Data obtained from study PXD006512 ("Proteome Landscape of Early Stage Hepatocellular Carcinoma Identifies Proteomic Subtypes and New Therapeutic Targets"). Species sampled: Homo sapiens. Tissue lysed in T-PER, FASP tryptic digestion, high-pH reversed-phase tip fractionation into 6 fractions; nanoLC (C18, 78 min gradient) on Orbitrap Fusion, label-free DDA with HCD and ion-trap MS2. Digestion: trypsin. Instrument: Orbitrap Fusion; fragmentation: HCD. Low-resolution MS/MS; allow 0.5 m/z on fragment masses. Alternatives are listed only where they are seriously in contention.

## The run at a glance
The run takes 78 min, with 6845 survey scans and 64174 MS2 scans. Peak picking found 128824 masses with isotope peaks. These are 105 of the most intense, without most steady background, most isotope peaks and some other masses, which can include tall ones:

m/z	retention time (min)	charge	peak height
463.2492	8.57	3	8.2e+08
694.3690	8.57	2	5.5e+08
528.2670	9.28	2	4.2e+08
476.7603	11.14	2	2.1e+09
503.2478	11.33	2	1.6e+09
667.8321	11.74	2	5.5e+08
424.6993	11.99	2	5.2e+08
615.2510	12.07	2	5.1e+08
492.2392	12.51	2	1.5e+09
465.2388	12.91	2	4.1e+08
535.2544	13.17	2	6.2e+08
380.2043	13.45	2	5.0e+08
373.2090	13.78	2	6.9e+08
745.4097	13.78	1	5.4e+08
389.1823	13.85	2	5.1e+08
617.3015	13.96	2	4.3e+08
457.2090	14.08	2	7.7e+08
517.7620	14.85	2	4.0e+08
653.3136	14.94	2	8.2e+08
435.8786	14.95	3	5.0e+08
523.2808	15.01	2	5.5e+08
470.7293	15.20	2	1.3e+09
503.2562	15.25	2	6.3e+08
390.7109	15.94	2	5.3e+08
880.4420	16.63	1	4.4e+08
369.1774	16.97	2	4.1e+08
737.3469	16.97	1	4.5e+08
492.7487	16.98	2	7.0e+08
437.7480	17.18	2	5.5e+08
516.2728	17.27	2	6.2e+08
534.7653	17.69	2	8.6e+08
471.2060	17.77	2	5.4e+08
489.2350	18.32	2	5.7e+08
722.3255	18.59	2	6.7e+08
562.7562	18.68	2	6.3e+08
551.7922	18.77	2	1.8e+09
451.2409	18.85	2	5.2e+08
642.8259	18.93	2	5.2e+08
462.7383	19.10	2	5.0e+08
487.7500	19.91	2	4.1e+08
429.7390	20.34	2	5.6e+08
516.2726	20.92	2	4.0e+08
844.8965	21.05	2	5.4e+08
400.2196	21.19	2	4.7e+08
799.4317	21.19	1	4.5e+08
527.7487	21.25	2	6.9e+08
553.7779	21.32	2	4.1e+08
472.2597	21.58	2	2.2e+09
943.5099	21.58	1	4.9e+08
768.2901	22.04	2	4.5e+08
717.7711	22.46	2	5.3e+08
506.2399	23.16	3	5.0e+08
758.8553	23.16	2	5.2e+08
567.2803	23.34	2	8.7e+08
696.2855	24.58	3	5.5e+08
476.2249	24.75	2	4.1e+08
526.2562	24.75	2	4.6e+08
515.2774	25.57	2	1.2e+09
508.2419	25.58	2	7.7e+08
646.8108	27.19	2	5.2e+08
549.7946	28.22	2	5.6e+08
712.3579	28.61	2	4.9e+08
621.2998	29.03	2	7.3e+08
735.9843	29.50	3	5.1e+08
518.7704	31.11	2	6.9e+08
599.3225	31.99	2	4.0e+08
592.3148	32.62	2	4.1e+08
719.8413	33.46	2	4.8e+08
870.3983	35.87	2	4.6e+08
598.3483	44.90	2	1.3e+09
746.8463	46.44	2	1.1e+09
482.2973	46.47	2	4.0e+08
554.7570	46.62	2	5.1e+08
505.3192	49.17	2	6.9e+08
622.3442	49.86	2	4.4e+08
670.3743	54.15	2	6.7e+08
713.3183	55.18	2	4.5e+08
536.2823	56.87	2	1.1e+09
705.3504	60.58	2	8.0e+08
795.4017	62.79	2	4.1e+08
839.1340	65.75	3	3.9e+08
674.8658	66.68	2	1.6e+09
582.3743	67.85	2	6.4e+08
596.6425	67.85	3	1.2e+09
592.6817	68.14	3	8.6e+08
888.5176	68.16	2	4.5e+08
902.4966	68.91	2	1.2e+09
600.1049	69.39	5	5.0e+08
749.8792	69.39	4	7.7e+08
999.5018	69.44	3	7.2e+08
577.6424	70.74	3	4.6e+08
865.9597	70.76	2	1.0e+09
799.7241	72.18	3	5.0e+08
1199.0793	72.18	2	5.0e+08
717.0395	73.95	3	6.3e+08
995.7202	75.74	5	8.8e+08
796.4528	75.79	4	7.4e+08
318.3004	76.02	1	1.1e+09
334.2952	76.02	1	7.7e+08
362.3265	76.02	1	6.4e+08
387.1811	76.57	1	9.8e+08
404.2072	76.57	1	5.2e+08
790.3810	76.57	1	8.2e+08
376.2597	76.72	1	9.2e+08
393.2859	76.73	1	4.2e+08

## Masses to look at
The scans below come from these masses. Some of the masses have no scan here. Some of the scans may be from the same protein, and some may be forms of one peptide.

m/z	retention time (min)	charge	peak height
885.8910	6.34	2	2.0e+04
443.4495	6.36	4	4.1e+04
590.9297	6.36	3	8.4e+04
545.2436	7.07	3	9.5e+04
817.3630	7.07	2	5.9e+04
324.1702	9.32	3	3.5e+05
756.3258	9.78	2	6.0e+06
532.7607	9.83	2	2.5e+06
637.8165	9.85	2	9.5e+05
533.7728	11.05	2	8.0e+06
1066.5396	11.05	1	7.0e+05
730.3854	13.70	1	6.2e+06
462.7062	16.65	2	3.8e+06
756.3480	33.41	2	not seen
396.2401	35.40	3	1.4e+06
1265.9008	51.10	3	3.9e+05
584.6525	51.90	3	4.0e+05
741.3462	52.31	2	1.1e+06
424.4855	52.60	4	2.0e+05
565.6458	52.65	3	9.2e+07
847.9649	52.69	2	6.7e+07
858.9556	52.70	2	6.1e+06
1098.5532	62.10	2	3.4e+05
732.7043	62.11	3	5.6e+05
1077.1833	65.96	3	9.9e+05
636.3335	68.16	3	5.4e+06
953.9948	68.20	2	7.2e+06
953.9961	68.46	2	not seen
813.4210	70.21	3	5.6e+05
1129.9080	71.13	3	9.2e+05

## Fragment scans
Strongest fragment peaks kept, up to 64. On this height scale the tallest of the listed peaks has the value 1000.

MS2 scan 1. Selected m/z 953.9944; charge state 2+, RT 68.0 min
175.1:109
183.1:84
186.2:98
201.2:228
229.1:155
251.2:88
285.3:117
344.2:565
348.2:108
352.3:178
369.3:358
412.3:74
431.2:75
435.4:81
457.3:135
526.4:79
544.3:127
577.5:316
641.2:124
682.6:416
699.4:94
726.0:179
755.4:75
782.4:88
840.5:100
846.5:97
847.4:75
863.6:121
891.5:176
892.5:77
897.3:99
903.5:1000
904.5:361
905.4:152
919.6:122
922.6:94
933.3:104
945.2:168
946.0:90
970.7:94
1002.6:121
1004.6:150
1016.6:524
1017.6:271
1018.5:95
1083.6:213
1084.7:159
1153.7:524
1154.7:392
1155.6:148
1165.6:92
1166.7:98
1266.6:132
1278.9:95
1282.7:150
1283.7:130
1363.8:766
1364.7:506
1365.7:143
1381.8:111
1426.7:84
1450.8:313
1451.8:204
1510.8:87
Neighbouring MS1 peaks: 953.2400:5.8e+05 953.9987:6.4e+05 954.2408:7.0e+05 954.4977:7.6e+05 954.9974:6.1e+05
Best match: DIDLSPIHIGFGC(cam)IPPR, probability 0.99
Fragment ions: 175.1 is y1 +R, 369.3 is y3 +PP, 699.4 is y6 +GC(cam)I, 846.5 is y7 +F, 903.5 is y8 +G, 1016.6 is y9 +I, 1153.7 is y10 +H, 577.5 is y10²⁺, 1266.6 is y11 +I, 1363.8 is y12 +P, 682.6 is y12²⁺, 1450.8 is y13 +S, 726.0 is y13²⁺, 782.4 is y14²⁺ +L, 229.1 is b2 +DI, 344.2 is b3 +D, 457.3 is b4 +L, 544.3 is b5 +S, 891.5 is b8 +PIH, 1004.6 is b9 +I, 352.3 is y3-NH3, 526.4 is b5-H2O, 201.2 is a2, 1510.8 is a14, 945.2 is precursor-H2O²⁺, 892.5 is b8+i, 904.5 is y8+i, 1017.6 is y9+i, 1154.7 is y10+i, 1364.7 is y12+i, 1451.8 is y13+i

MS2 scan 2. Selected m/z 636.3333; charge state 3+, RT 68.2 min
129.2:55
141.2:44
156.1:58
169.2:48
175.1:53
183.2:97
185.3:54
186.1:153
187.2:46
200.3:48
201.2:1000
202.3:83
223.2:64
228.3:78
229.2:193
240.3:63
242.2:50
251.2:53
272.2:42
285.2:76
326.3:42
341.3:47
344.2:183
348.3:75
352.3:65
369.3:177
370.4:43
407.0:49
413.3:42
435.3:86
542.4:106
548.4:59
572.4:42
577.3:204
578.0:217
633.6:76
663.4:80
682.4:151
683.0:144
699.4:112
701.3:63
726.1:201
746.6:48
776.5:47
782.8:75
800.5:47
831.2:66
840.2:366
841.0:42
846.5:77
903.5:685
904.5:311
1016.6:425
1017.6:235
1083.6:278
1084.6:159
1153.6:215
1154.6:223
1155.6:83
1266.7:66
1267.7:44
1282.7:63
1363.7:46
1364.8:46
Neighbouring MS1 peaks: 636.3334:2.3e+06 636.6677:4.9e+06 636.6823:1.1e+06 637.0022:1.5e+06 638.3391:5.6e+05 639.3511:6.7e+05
Same neutral mass as scan 1, in a different charge state and at about the same time. The peaks in common include that scan's y7, y8, y9, y10, y10²⁺, y11, y12 and y13²⁺.
Best match: DIDLSPIHIGFGC(cam)IPPR, probability 0.99
Fragment ions: 175.1 is y1 +R, 272.2 is y2 +P, 369.3 is y3 +P, 185.3 is y3²⁺, 699.4 is y6 +GC(cam)I, 846.5 is y7 +F, 903.5 is y8 +G, 1016.6 is y9 +I, 1153.6 is y10 +H, 577.3 is y10²⁺, 1266.7 is y11 +I, 1363.7 is y12 +P, 726.1 is y13²⁺ +S, 840.2 is y15²⁺ +DL, 229.2 is b2 +DI, 344.2 is b3 +D, 633.6 is b12²⁺, 352.3 is y3-NH3, 326.3 is b3-H2O, 201.2 is a2, 682.4 is y6-NH3 or y12²⁺, 370.4 is y3+i, 904.5 is y8+i, 1017.6 is y9+i, 1267.7 is y11+i, 1364.8 is y12+i

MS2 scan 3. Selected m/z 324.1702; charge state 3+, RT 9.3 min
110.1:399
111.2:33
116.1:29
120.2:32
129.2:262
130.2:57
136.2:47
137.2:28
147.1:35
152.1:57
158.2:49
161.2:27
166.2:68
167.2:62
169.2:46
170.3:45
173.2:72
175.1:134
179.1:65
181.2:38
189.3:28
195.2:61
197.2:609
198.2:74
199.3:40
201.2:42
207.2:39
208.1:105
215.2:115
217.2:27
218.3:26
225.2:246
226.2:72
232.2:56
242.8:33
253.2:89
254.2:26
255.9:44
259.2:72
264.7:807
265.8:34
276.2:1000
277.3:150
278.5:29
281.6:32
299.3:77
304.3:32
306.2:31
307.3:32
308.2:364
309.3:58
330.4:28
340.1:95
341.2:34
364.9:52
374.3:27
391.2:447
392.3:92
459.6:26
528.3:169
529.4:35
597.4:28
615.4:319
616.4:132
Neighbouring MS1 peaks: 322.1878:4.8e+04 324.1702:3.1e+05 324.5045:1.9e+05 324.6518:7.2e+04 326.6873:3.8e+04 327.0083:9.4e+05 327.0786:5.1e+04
Best match: EIISHDTR, probability 0.99
Fragment ions: 175.1 is y1 +R, 276.2 is y2 +T, 391.2 is y3 +D, 528.3 is y4 +H, 264.7 is y4²⁺, 615.4 is y5 +S, 308.2 is y5²⁺, 225.2 is b2-H2O, 215.2 is a2, 110.1 is immonium H, 392.3 is y3+i, 529.4 is y4+i, 616.4 is y5+i

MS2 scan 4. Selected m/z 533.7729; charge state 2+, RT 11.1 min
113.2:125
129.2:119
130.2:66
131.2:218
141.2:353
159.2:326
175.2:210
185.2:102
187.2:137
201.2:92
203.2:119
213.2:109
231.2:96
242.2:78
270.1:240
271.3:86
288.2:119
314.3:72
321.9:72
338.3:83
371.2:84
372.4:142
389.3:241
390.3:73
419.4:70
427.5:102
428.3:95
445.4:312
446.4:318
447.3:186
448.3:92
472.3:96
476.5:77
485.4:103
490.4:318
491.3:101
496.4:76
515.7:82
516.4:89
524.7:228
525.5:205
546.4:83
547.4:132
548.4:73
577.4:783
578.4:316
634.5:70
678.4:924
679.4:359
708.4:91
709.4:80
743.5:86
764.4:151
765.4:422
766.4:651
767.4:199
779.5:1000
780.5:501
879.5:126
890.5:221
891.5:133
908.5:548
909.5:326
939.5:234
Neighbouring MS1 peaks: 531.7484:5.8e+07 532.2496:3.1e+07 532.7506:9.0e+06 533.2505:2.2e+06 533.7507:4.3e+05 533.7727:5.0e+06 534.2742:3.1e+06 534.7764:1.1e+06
Best match: GTETTSTTLR, probability 0.99
Fragment ions: 175.2 is y1 +R, 490.4 is y4 +TTL, 577.4 is y5 +S, 678.4 is y6 +T, 779.5 is y7 +T, 908.5 is y8 +E, 159.2 is b2 +GT, 496.4 is y9-H2O²⁺, 141.2 is b2-H2O, 270.1 is b3-H2O, 371.2 is b4-H2O, 472.3 is b5-H2O, 131.2 is a2, 288.2 is b3 or y2, 389.3 is y3 or b4, 491.3 is y4+i, 578.4 is y5+i, 679.4 is y6+i, 780.5 is y7+i, 909.5 is y8+i

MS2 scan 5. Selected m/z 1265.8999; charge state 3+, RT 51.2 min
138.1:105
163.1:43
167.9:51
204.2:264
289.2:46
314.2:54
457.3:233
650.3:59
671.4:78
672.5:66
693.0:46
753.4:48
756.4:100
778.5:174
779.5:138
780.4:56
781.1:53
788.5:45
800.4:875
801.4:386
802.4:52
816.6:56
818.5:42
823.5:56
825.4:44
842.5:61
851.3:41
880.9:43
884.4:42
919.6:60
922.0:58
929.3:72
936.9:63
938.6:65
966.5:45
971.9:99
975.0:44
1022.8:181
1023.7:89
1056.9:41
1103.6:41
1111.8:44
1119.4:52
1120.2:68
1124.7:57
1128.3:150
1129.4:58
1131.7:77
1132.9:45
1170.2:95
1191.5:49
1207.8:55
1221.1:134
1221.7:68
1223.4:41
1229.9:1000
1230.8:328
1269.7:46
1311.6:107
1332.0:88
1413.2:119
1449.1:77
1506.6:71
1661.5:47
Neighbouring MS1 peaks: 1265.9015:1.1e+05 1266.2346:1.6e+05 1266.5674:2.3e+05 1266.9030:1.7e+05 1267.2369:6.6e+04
Best match: unknown

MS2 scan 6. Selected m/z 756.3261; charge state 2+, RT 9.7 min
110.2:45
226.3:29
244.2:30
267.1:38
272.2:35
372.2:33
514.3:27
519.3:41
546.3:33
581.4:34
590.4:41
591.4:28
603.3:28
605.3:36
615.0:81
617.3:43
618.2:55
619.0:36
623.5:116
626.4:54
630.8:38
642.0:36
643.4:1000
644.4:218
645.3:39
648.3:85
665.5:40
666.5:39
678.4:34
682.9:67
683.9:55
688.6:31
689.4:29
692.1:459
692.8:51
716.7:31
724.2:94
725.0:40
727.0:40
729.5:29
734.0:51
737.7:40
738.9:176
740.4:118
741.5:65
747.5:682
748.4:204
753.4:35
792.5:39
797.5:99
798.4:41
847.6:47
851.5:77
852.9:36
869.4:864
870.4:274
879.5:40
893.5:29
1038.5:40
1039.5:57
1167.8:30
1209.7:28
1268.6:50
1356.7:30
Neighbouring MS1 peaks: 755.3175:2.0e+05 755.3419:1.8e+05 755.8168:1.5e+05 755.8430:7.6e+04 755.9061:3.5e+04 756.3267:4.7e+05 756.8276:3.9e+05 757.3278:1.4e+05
Best match: EHHQSLDPNC(cam)PR and a sodium ion in place of a proton (+21.982 Da), position not fixed by the fragments, probability 0.75
Fragment ions: 272.2 is y2 +PR, 546.3 is y4 +NC(cam), 643.4 is y5 +P, 893.5 is y7 +LD(na), 623.5 is y10²⁺ +HQS, 692.1 is y11²⁺ +H, 267.1 is b2 +EH, 869.4 is b7, 626.4 is y5-NH3, 514.3 is b4-H2O, 851.5 is b7-H2O, 747.5 is precursor-H2O²⁺, 110.2 is immonium H, 644.4 is y5+i, 870.4 is b7+i

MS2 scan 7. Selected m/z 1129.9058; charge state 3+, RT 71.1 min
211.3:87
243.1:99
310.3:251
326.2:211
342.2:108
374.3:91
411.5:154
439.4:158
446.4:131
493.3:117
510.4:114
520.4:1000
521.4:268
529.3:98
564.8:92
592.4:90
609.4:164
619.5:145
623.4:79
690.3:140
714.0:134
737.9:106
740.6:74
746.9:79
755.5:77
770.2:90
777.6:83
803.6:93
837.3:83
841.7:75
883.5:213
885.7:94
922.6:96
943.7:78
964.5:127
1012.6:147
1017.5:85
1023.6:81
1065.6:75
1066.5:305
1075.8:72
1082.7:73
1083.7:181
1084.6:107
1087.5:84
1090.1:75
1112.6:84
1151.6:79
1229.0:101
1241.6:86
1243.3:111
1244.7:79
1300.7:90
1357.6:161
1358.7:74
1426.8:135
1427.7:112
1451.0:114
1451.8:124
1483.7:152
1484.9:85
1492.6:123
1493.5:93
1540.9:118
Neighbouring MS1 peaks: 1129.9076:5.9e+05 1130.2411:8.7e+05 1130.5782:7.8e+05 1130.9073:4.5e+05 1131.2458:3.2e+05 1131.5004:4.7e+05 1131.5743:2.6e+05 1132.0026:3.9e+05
Best match: LLEELLNKFKSSMHLQLTC(cam)FQAASSTMMK with an M+1 precursor, probability 0.35
Fragment ions: 510.4 is y4, 755.5 is y7 +ASS, 1451.8 is y25²⁺, 493.3 is y4-NH3, 1082.7 is b9-H2O, 1083.7 is b9-NH3, 883.5 is b15-H2O²⁺, 1084.6 is b9-NH3+i

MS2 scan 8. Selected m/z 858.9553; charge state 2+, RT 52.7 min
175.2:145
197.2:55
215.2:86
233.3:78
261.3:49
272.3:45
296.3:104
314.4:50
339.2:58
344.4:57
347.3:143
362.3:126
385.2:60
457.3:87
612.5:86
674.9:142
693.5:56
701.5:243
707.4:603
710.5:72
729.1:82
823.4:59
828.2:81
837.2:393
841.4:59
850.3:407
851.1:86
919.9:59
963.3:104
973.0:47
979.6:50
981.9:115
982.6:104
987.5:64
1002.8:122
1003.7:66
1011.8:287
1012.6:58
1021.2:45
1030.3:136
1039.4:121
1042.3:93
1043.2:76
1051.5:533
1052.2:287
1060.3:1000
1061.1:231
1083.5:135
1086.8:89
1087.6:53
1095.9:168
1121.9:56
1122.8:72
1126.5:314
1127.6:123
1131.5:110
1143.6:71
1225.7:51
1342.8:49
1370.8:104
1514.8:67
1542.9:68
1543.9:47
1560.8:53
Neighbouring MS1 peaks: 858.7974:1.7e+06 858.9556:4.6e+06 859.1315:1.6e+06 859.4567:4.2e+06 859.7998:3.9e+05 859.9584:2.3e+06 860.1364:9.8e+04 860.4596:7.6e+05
Best match: none found

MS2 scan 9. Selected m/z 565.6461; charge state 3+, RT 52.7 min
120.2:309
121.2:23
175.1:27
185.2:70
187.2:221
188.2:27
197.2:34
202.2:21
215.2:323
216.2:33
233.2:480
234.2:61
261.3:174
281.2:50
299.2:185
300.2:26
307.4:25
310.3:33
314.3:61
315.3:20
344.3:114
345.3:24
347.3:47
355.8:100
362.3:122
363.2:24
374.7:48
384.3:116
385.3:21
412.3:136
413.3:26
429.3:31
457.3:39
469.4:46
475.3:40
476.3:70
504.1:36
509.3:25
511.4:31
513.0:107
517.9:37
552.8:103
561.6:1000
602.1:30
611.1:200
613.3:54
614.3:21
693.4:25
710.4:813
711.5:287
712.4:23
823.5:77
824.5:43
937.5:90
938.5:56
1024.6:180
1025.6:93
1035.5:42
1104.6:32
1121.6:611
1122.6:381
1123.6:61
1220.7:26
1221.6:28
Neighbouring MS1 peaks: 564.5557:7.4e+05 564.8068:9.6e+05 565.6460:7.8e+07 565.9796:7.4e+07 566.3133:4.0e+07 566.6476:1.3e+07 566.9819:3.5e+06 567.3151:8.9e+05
Best match: FITLVPSNLPHEATR, probability 0.99
Fragment ions: 175.1 is y1 +R, 347.3 is y3 +AT, 476.3 is y4 +E, 613.3 is y5 +H, 710.4 is y6 +P, 355.8 is y6²⁺, 823.5 is y7 +L, 412.3 is y7²⁺, 937.5 is y8 +N, 469.4 is y8²⁺, 1024.6 is y9 +S, 513.0 is y9²⁺, 1121.6 is y10 +P, 561.6 is y10²⁺, 1220.7 is y11 +V, 611.1 is y11²⁺, 261.3 is b2 +FI, 362.3 is b3 +T, 475.3 is b4 +L, 693.4 is y6-NH3, 1104.6 is y10-NH3, 344.3 is b3-H2O, 457.3 is b4-H2O, 233.2 is a2, 120.2 is immonium F, 363.2 is b3+i, 614.3 is y5+i, 711.5 is y6+i, 824.5 is y7+i, 938.5 is y8+i, 1025.6 is y9+i, 1122.6 is y10+i

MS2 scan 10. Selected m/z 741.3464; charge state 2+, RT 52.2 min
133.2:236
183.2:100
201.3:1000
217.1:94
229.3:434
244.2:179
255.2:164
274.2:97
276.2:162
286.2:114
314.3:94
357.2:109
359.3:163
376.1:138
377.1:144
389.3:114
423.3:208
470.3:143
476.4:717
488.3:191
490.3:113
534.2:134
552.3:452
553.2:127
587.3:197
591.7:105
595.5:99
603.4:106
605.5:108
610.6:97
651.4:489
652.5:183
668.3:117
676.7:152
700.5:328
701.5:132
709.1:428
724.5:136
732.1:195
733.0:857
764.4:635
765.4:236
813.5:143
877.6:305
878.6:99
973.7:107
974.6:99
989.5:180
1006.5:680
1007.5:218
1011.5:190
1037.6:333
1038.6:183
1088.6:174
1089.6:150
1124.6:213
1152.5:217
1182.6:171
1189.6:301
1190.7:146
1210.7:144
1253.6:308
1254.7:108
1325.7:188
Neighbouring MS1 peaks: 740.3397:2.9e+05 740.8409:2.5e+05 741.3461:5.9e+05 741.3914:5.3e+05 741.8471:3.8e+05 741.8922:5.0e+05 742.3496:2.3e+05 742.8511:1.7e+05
Best match: DLTDC(cam)LLVEM(ox)EK, probability 0.99
Fragment ions: 276.2 is y2 +EK, 423.3 is y3 +M(ox), 552.3 is y4 +E, 651.4 is y5 +V, 764.4 is y6 +L, 877.6 is y7 +L, 1037.6 is y8 +C(cam), 1152.5 is y9 +D, 1253.6 is y10 +T, 229.3 is b2 +DL, 587.3 is b5-H2O, 813.5 is b7-H2O, 201.3 is a2, 553.2 is y4+i, 652.5 is y5+i, 765.4 is y6+i, 878.6 is y7+i, 1038.6 is y8+i, 1254.7 is y10+i

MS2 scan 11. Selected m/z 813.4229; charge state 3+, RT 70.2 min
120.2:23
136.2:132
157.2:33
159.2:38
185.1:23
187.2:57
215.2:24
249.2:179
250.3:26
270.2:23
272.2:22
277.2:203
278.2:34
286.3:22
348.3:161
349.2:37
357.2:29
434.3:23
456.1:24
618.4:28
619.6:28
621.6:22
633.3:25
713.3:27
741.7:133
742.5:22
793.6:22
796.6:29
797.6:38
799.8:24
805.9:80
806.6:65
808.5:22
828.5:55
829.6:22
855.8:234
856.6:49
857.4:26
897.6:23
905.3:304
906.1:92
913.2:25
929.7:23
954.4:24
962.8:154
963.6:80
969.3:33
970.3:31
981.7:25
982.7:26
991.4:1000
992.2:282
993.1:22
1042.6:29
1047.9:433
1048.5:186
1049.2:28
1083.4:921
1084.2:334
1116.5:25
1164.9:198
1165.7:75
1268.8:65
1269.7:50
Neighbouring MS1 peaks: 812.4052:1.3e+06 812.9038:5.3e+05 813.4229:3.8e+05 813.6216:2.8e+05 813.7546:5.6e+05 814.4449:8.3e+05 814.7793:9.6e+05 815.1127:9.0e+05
Best match: SLALDPTKGYIYWTEWGGKPR, probability 0.40
Fragment ions: 1116.5 is y9, 962.8 is b16²⁺, 991.4 is b17²⁺ +G, 808.5 is b8-H2O, 136.2 is immonium Y, 159.2 is immonium W

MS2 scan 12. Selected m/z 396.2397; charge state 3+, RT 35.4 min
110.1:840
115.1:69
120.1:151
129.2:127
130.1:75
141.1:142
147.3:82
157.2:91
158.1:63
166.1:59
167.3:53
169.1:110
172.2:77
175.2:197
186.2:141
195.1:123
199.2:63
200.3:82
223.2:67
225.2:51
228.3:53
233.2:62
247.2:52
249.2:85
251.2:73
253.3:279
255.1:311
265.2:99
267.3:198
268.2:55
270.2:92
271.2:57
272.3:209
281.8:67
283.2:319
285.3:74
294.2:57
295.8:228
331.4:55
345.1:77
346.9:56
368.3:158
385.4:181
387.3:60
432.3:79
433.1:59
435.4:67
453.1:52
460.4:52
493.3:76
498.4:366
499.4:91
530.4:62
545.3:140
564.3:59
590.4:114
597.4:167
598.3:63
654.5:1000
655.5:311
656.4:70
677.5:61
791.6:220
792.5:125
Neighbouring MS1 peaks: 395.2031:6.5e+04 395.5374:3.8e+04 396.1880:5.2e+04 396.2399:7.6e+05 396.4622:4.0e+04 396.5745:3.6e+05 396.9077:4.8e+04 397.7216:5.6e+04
Best match: unassigned

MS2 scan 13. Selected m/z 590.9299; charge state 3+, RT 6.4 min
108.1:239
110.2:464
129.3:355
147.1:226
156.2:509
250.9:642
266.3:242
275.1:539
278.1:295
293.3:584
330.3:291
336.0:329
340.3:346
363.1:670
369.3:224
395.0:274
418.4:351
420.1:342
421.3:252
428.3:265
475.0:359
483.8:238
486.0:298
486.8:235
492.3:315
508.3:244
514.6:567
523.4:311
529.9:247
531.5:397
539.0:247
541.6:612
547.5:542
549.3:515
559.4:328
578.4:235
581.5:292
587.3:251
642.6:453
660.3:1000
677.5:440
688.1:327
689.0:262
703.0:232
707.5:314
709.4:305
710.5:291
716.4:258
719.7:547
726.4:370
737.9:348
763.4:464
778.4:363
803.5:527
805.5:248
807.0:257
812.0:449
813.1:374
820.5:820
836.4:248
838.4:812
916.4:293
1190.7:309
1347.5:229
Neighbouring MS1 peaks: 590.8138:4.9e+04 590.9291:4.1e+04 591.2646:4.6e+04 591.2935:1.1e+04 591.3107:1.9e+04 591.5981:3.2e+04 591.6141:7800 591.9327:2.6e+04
Best match: MPSHQGAEQQQQQHH, probability 0.99
Fragment ions: 156.2 is y1 +H, 293.3 is y2 +H, 147.1 is y2²⁺, 421.3 is y3 +Q, 549.3 is y4 +Q, 677.5 is y5 +Q, 805.5 is y6 +Q, 1190.7 is y10, 486.0 is y12³⁺ +HQ, 820.5 is y14²⁺ +PS, 581.5 is b5, 709.4 is b7 +GA, 838.4 is b8 +E, 420.1 is b8²⁺, 483.8 is b9²⁺ +Q, 539.0 is b10-H2O²⁺, 275.1 is y2-H2O or y4²⁺, 110.2 is immonium H

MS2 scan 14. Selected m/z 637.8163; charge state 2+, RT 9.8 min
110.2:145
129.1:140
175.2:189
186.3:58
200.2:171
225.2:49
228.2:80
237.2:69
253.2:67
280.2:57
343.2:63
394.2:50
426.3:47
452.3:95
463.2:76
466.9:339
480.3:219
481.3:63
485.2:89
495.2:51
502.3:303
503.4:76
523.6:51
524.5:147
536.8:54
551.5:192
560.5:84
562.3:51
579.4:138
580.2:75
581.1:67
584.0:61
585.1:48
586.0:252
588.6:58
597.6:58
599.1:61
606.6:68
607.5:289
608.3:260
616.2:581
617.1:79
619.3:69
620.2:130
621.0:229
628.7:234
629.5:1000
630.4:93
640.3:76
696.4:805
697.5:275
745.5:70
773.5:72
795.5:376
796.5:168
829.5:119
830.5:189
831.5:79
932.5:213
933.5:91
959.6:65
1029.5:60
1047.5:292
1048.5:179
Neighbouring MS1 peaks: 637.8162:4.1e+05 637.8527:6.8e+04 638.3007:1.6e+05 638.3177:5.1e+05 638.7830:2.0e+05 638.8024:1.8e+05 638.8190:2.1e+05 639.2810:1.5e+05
Best match: NLDHVGHPTER, probability 0.99
Fragment ions: 175.2 is y1 +R, 502.3 is y4 +PTE, 696.4 is y6 +GH, 795.5 is y7 +V, 932.5 is y8 +H, 466.9 is y8²⁺, 1047.5 is y9 +D, 524.5 is y9²⁺, 228.2 is b2 +NL, 343.2 is b3 +D, 480.3 is b4 +H, 579.4 is b5 +V, 773.5 is b7 +GH, 1029.5 is y9-H2O, 463.2 is b4-NH3, 562.3 is b5-NH3, 619.3 is b6-NH3, 200.2 is a2, 452.3 is a4, 110.2 is immonium H, 481.3 is b4+i, 503.4 is y4+i, 697.5 is y6+i, 796.5 is y7+i, 933.5 is y8+i, 1048.5 is y9+i

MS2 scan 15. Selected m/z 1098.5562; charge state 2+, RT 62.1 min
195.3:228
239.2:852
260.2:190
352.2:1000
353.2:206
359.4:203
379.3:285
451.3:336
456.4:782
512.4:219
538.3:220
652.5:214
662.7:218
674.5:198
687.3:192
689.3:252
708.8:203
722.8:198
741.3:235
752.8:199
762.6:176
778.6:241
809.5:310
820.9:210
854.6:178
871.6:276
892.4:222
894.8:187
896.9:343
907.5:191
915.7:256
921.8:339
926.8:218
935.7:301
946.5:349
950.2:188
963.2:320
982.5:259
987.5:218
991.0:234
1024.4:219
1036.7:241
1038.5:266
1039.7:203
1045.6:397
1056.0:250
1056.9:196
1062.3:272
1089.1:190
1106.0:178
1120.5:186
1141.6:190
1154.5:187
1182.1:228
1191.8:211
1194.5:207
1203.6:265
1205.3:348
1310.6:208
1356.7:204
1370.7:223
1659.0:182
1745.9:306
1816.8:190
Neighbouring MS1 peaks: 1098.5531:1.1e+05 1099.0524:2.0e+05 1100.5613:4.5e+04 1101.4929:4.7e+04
Best match: THIVSTSNFSETSAFMPVLK, probability 0.99
Fragment ions: 260.2 is y2 +LK, 359.4 is y3 +V, 456.4 is y4 +P, 892.4 is y8, 1356.7 is y12, 1745.9 is y16, 239.2 is b2 +TH, 352.2 is b3 +I, 451.3 is b4 +V, 538.3 is b5 +S, 987.5 is b9, 1203.6 is b11 +SE, 820.9 is y15-H2O²⁺, 353.2 is b3+i

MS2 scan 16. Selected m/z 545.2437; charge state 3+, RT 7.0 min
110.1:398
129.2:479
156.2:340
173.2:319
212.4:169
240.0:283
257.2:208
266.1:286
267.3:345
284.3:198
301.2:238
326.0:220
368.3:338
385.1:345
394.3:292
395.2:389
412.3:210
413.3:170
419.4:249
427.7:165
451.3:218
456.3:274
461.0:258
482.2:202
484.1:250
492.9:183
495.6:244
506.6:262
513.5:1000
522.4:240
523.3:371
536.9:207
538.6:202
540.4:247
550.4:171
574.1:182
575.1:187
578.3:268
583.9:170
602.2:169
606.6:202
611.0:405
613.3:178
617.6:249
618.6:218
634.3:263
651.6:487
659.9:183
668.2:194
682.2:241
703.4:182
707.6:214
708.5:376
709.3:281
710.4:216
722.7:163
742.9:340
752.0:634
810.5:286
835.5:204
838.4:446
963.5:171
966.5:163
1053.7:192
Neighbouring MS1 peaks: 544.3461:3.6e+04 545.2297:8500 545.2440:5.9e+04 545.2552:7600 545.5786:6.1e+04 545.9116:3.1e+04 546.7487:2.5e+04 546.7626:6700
Against scan 13, this peptide measures about 137.06 Da lighter. The peaks in common include that scan's b8, b9²⁺ and y1. Shifted by that mass: scan 13's y3 to 284.3 (y2 here), y4 to 412.3 (y3 here), y5 to 540.4 (y4 here), y6 to 668.2 (y5 here), y10 to 1053.7 (y9 here).
Best match: MPSHQGAEQQQQQH, probability 0.99
Fragment ions: 156.2 is y1 +H, 284.3 is y2 +Q, 412.3 is y3 +Q, 540.4 is y4 +Q, 668.2 is y5 +Q, 1053.7 is y9, 659.9 is y11²⁺ +HQ, 703.4 is y12²⁺ +S, 752.0 is y13²⁺ +P, 838.4 is b8, 966.5 is b9 +Q, 484.1 is b9²⁺, 266.1 is y2-H2O, 394.3 is y3-H2O, 110.1 is immonium H

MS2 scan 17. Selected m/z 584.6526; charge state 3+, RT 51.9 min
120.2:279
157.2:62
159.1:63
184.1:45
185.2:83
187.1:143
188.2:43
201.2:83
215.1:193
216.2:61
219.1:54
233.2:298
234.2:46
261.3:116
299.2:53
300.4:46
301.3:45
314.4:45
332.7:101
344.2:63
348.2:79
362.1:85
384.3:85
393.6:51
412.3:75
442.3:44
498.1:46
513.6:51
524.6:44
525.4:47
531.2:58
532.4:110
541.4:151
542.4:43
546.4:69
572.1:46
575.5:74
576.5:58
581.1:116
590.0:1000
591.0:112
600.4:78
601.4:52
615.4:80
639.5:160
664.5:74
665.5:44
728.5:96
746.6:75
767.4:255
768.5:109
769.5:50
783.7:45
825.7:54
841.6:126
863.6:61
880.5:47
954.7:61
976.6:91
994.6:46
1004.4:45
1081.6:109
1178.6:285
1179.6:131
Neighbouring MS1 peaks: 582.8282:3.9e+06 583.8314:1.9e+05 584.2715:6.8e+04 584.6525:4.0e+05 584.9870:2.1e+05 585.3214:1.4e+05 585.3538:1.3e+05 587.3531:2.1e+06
Relative to scan 9, the neutral mass is about 57.02 Da heavier. Recurring here: that scan's b2. Shifted by that mass, divided by the ion's charge: that scan's y6 to 767.4, y6²⁺ to 384.3, y7 to 880.5, y8 to 994.6, y9 to 1081.6.
Best match: FITLVPSNLPH(cam)EATR, probability 0.60; else FITLVPSNLPHE(cam)ATR, probability 0.05
The peaks do not settle the modification site.
Fragment ions (first sequence): 767.4 is y6, 384.3 is y6²⁺, 880.5 is y7 +L, 994.6 is y8 +N, 1081.6 is y9 +S, 541.4 is y9²⁺, 1178.6 is y10 +P, 590.0 is y10²⁺, 639.5 is y11²⁺ +V, 746.6 is y13²⁺ +TL, 261.3 is b2 +FI, 157.2 is y1-H2O, 532.4 is y9-H2O²⁺, 581.1 is y10-H2O²⁺, 344.2 is b3-H2O, 233.2 is a2, 546.4 is a5, 120.2 is immonium F, 768.5 is y6+i, 1179.6 is y10+i

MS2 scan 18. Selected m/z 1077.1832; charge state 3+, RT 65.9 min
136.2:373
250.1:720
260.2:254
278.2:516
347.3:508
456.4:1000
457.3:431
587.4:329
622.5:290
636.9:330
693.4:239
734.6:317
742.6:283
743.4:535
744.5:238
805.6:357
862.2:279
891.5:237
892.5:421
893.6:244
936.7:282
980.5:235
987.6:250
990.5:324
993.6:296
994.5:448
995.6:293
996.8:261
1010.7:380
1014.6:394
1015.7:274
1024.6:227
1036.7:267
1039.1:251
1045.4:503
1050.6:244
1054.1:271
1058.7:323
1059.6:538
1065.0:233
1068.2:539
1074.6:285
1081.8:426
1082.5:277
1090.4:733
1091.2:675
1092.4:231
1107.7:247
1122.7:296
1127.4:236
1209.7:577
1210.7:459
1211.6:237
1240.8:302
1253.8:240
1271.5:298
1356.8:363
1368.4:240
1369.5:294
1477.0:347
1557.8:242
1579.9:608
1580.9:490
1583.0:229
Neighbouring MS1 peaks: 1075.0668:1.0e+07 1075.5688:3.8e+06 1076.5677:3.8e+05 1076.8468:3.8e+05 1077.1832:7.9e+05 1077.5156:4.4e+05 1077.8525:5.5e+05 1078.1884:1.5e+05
Best match: NYSEGLTMHTHIVSTSNFSETSAFMPVLK with an M+1 precursor, probability 0.90
Fragment ions: 260.2 is y2 +LK, 456.4 is y4 +PV, 587.4 is y5 +M, 734.6 is y6 +F, 805.6 is y7 +A, 892.5 is y8 +S, 993.6 is y9 +T, 1122.7 is y10 +E, 1209.7 is y11 +S, 1356.8 is y12 +F, 1368.4 is y25²⁺, 278.2 is b2 +NY, 1271.5 is b11, 742.6 is b13²⁺ +IV, 1010.7 is b18²⁺, 1054.1 is b19²⁺ +S, 990.5 is b27³⁺, 250.1 is a2, 1039.1 is y19-H2O²⁺ or y28³⁺, 1557.8 is y14 or y28²⁺, 136.2 is immonium Y, 893.6 is y8+i, 1210.7 is y11+i

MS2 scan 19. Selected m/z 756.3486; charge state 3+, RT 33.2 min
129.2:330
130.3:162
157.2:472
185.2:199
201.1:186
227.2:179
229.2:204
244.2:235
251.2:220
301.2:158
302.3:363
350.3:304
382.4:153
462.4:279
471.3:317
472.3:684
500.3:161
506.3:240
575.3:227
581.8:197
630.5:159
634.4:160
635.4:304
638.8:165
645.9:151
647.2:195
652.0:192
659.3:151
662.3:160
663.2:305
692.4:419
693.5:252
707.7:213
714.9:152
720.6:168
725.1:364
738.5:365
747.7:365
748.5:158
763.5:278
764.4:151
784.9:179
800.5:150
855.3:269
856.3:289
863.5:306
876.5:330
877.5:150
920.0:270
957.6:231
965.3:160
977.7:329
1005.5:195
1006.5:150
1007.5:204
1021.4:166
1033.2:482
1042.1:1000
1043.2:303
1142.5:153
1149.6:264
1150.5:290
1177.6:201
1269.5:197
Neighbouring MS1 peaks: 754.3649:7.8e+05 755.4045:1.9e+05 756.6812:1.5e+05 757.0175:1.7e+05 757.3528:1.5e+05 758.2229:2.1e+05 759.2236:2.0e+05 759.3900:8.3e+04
Best match: AIEDEGGNPDEIEITSEGNKK and a sodium ion in place of a proton (+21.982 Da), position not fixed by the fragments, probability 0.90
Fragment ions: 662.3 is y6, 763.5 is y7 +T, 382.4 is y7²⁺, 876.5 is y8 +I, 1005.5 is y9 +E, 1269.5 is y11 +E(na)I, 635.4 is y11²⁺, 920.0 is y17²⁺, 977.7 is y18²⁺ +D, 1042.1 is y19²⁺ +E, 185.2 is b2 +AI, 1149.6 is b11, 129.2 is y1-H2O, 157.2 is a2, 575.3 is y5 or b11²⁺, 855.3 is y16²⁺ or a9, 764.4 is y7+i, 877.5 is y8+i, 1006.5 is y9+i

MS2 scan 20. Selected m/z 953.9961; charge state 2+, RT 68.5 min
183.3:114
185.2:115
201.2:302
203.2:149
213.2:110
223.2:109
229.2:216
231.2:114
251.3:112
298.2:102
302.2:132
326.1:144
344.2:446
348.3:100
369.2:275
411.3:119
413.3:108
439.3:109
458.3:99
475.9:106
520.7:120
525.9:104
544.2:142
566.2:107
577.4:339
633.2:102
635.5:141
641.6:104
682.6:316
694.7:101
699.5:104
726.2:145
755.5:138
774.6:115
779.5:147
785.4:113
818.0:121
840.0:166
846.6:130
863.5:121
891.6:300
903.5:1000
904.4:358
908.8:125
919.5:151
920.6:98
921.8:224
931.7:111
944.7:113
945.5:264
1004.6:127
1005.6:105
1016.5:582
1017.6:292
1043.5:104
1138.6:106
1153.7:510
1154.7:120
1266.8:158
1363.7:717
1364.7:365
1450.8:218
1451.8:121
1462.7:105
Same neutral mass as scan 2, in a different charge state and at about the same time. The peaks in common include scan 2's y8, y9, y10, y10²⁺, y11, y12, y13²⁺ and y15²⁺.
Best match: DIDLSPIHIGFGC(cam)IPPR, probability 0.99
Fragment ions: 369.2 is y3 +PPR, 699.5 is y6 +GC(cam)I, 846.6 is y7 +F, 903.5 is y8 +G, 1016.5 is y9 +I, 1153.7 is y10 +H, 577.4 is y10²⁺, 1266.8 is y11 +I, 1363.7 is y12 +P, 682.6 is y12²⁺, 1450.8 is y13 +S, 726.2 is y13²⁺, 840.0 is y15²⁺ +DL, 229.2 is b2 +DI, 344.2 is b3 +D, 544.2 is b5 +LS, 641.6 is b6 +P, 891.6 is b8 +IH, 1004.6 is b9 +I, 326.1 is b3-H2O, 439.3 is b4-H2O, 1043.5 is b10-H2O, 201.2 is a2, 904.4 is y8+i, 1017.6 is y9+i, 1154.7 is y10+i, 1364.7 is y12+i, 1451.8 is y13+i

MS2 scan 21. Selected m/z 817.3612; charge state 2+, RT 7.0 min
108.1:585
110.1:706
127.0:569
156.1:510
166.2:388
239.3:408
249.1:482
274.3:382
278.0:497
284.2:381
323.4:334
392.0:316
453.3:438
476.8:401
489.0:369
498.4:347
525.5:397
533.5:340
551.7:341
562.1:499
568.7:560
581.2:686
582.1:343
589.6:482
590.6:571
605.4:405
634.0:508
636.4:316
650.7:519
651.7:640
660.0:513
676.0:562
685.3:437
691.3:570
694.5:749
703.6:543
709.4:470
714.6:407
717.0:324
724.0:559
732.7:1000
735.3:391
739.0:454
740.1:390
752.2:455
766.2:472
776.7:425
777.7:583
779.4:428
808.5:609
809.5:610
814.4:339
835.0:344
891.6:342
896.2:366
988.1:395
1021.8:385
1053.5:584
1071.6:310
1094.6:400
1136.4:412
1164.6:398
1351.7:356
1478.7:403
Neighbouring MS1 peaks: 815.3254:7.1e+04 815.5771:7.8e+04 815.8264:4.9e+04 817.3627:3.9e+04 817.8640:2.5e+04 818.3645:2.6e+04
Same neutral mass as scan 16, in a different charge state and at about the same time. The peaks in common include scan 16's y1, y2, y9, y11²⁺, y12²⁺ and y13²⁺.
Best match: MPSHQGAEQQQQQH, probability 0.99
Fragment ions: 156.1 is y1 +H, 284.2 is y2 +Q, 1053.5 is y9, 660.0 is y11²⁺ +HQ, 703.6 is y12²⁺ +S, 752.2 is y13²⁺ +P, 453.3 is b4, 581.2 is b5 +Q, 709.4 is b7 +GA, 1094.6 is b10 +EQQ, 1478.7 is b13 +QQQ, 808.5 is precursor-H2O²⁺, 110.1 is immonium H, 582.1 is b5+i

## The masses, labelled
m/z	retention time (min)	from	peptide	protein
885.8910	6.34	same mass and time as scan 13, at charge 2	MPSHQGAEQQQQQHH	SEC31A
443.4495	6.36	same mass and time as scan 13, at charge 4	MPSHQGAEQQQQQHH	SEC31A
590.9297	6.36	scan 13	MPSHQGAEQQQQQHH	SEC31A
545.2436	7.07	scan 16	MPSHQGAEQQQQQH	SEC31A
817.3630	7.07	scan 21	MPSHQGAEQQQQQH	SEC31A
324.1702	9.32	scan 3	EIISHDTR	CYB5R3
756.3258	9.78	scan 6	EHHQSLDPNC(cam)PR plus a sodium ion in place of a proton (+21.982 Da), site not determined (uncertain)	CYP2E1, if the peptide is right
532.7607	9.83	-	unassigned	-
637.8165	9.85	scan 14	NLDHVGHPTER	CYB5R3
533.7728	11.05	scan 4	GTETTSTTLR	CYP2E1 (or a close relative)
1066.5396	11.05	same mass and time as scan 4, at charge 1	GTETTSTTLR	CYP2E1 (or a close relative)
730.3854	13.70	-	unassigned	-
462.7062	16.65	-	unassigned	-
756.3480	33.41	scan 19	AIEDEGGNPDEIEITSEGNKK plus a sodium ion in place of a proton (+21.982 Da), site not determined	SAFB
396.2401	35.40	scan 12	unassigned	-
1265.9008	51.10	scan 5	unassigned	-
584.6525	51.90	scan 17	FITLVPSNLPH(cam)EATR (uncertain)	CYP2E1, if the peptide is right
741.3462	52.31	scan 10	DLTDC(cam)LLVEM(ox)EK	CYP2E1
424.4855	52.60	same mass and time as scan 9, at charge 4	FITLVPSNLPHEATR	CYP2E1
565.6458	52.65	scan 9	FITLVPSNLPHEATR	CYP2E1
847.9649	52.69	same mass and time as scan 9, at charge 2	FITLVPSNLPHEATR	CYP2E1
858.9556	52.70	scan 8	unassigned	-
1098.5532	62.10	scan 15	THIVSTSNFSETSAFMPVLK	SEC31A
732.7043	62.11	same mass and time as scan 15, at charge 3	THIVSTSNFSETSAFMPVLK	SEC31A
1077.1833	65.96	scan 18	NYSEGLTMHTHIVSTSNFSETSAFMPVLK with an M+1 precursor	SEC31A
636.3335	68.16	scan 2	DIDLSPIHIGFGC(cam)IPPR	CYP2E1
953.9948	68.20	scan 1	DIDLSPIHIGFGC(cam)IPPR	CYP2E1
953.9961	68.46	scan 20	DIDLSPIHIGFGC(cam)IPPR	CYP2E1
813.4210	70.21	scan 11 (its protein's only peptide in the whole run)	SLALDPTKGYIYWTEWGGKPR (only a guess)	LRP5, if the peptide is right (rests on one peptide)
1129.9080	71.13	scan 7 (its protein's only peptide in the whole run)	LLEELLNKFKSSMHLQLTC(cam)FQAASSTMMK with an M+1 precursor (only a guess)	EXOC2, if the peptide is right (rests on one peptide)

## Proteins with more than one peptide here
- Scans 1, 2, 4, 9, 10 and 20: 4 peptides of Cytochrome P450 2E1 (CYP2E1, P05181). These scans cover residues 264-275, 300-309, 360-374 and 468-484 of its 493 residues. 1 of the peptides could also come from a close relative. Scans 6 and 17 may belong here too.
- Scans 3 and 14: 2 peptides of NADH-cytochrome b5 reductase 3 (CYB5R3, P00387). These scans cover residues 51-58 and 287-297 of its 301 residues.
- Scans 13, 15, 16, 18 and 21: 4 peptides of Protein transport protein Sec31A (SEC31A, O94979). These scans cover residues 412-426 and 1181-1209 of its 1220 residues.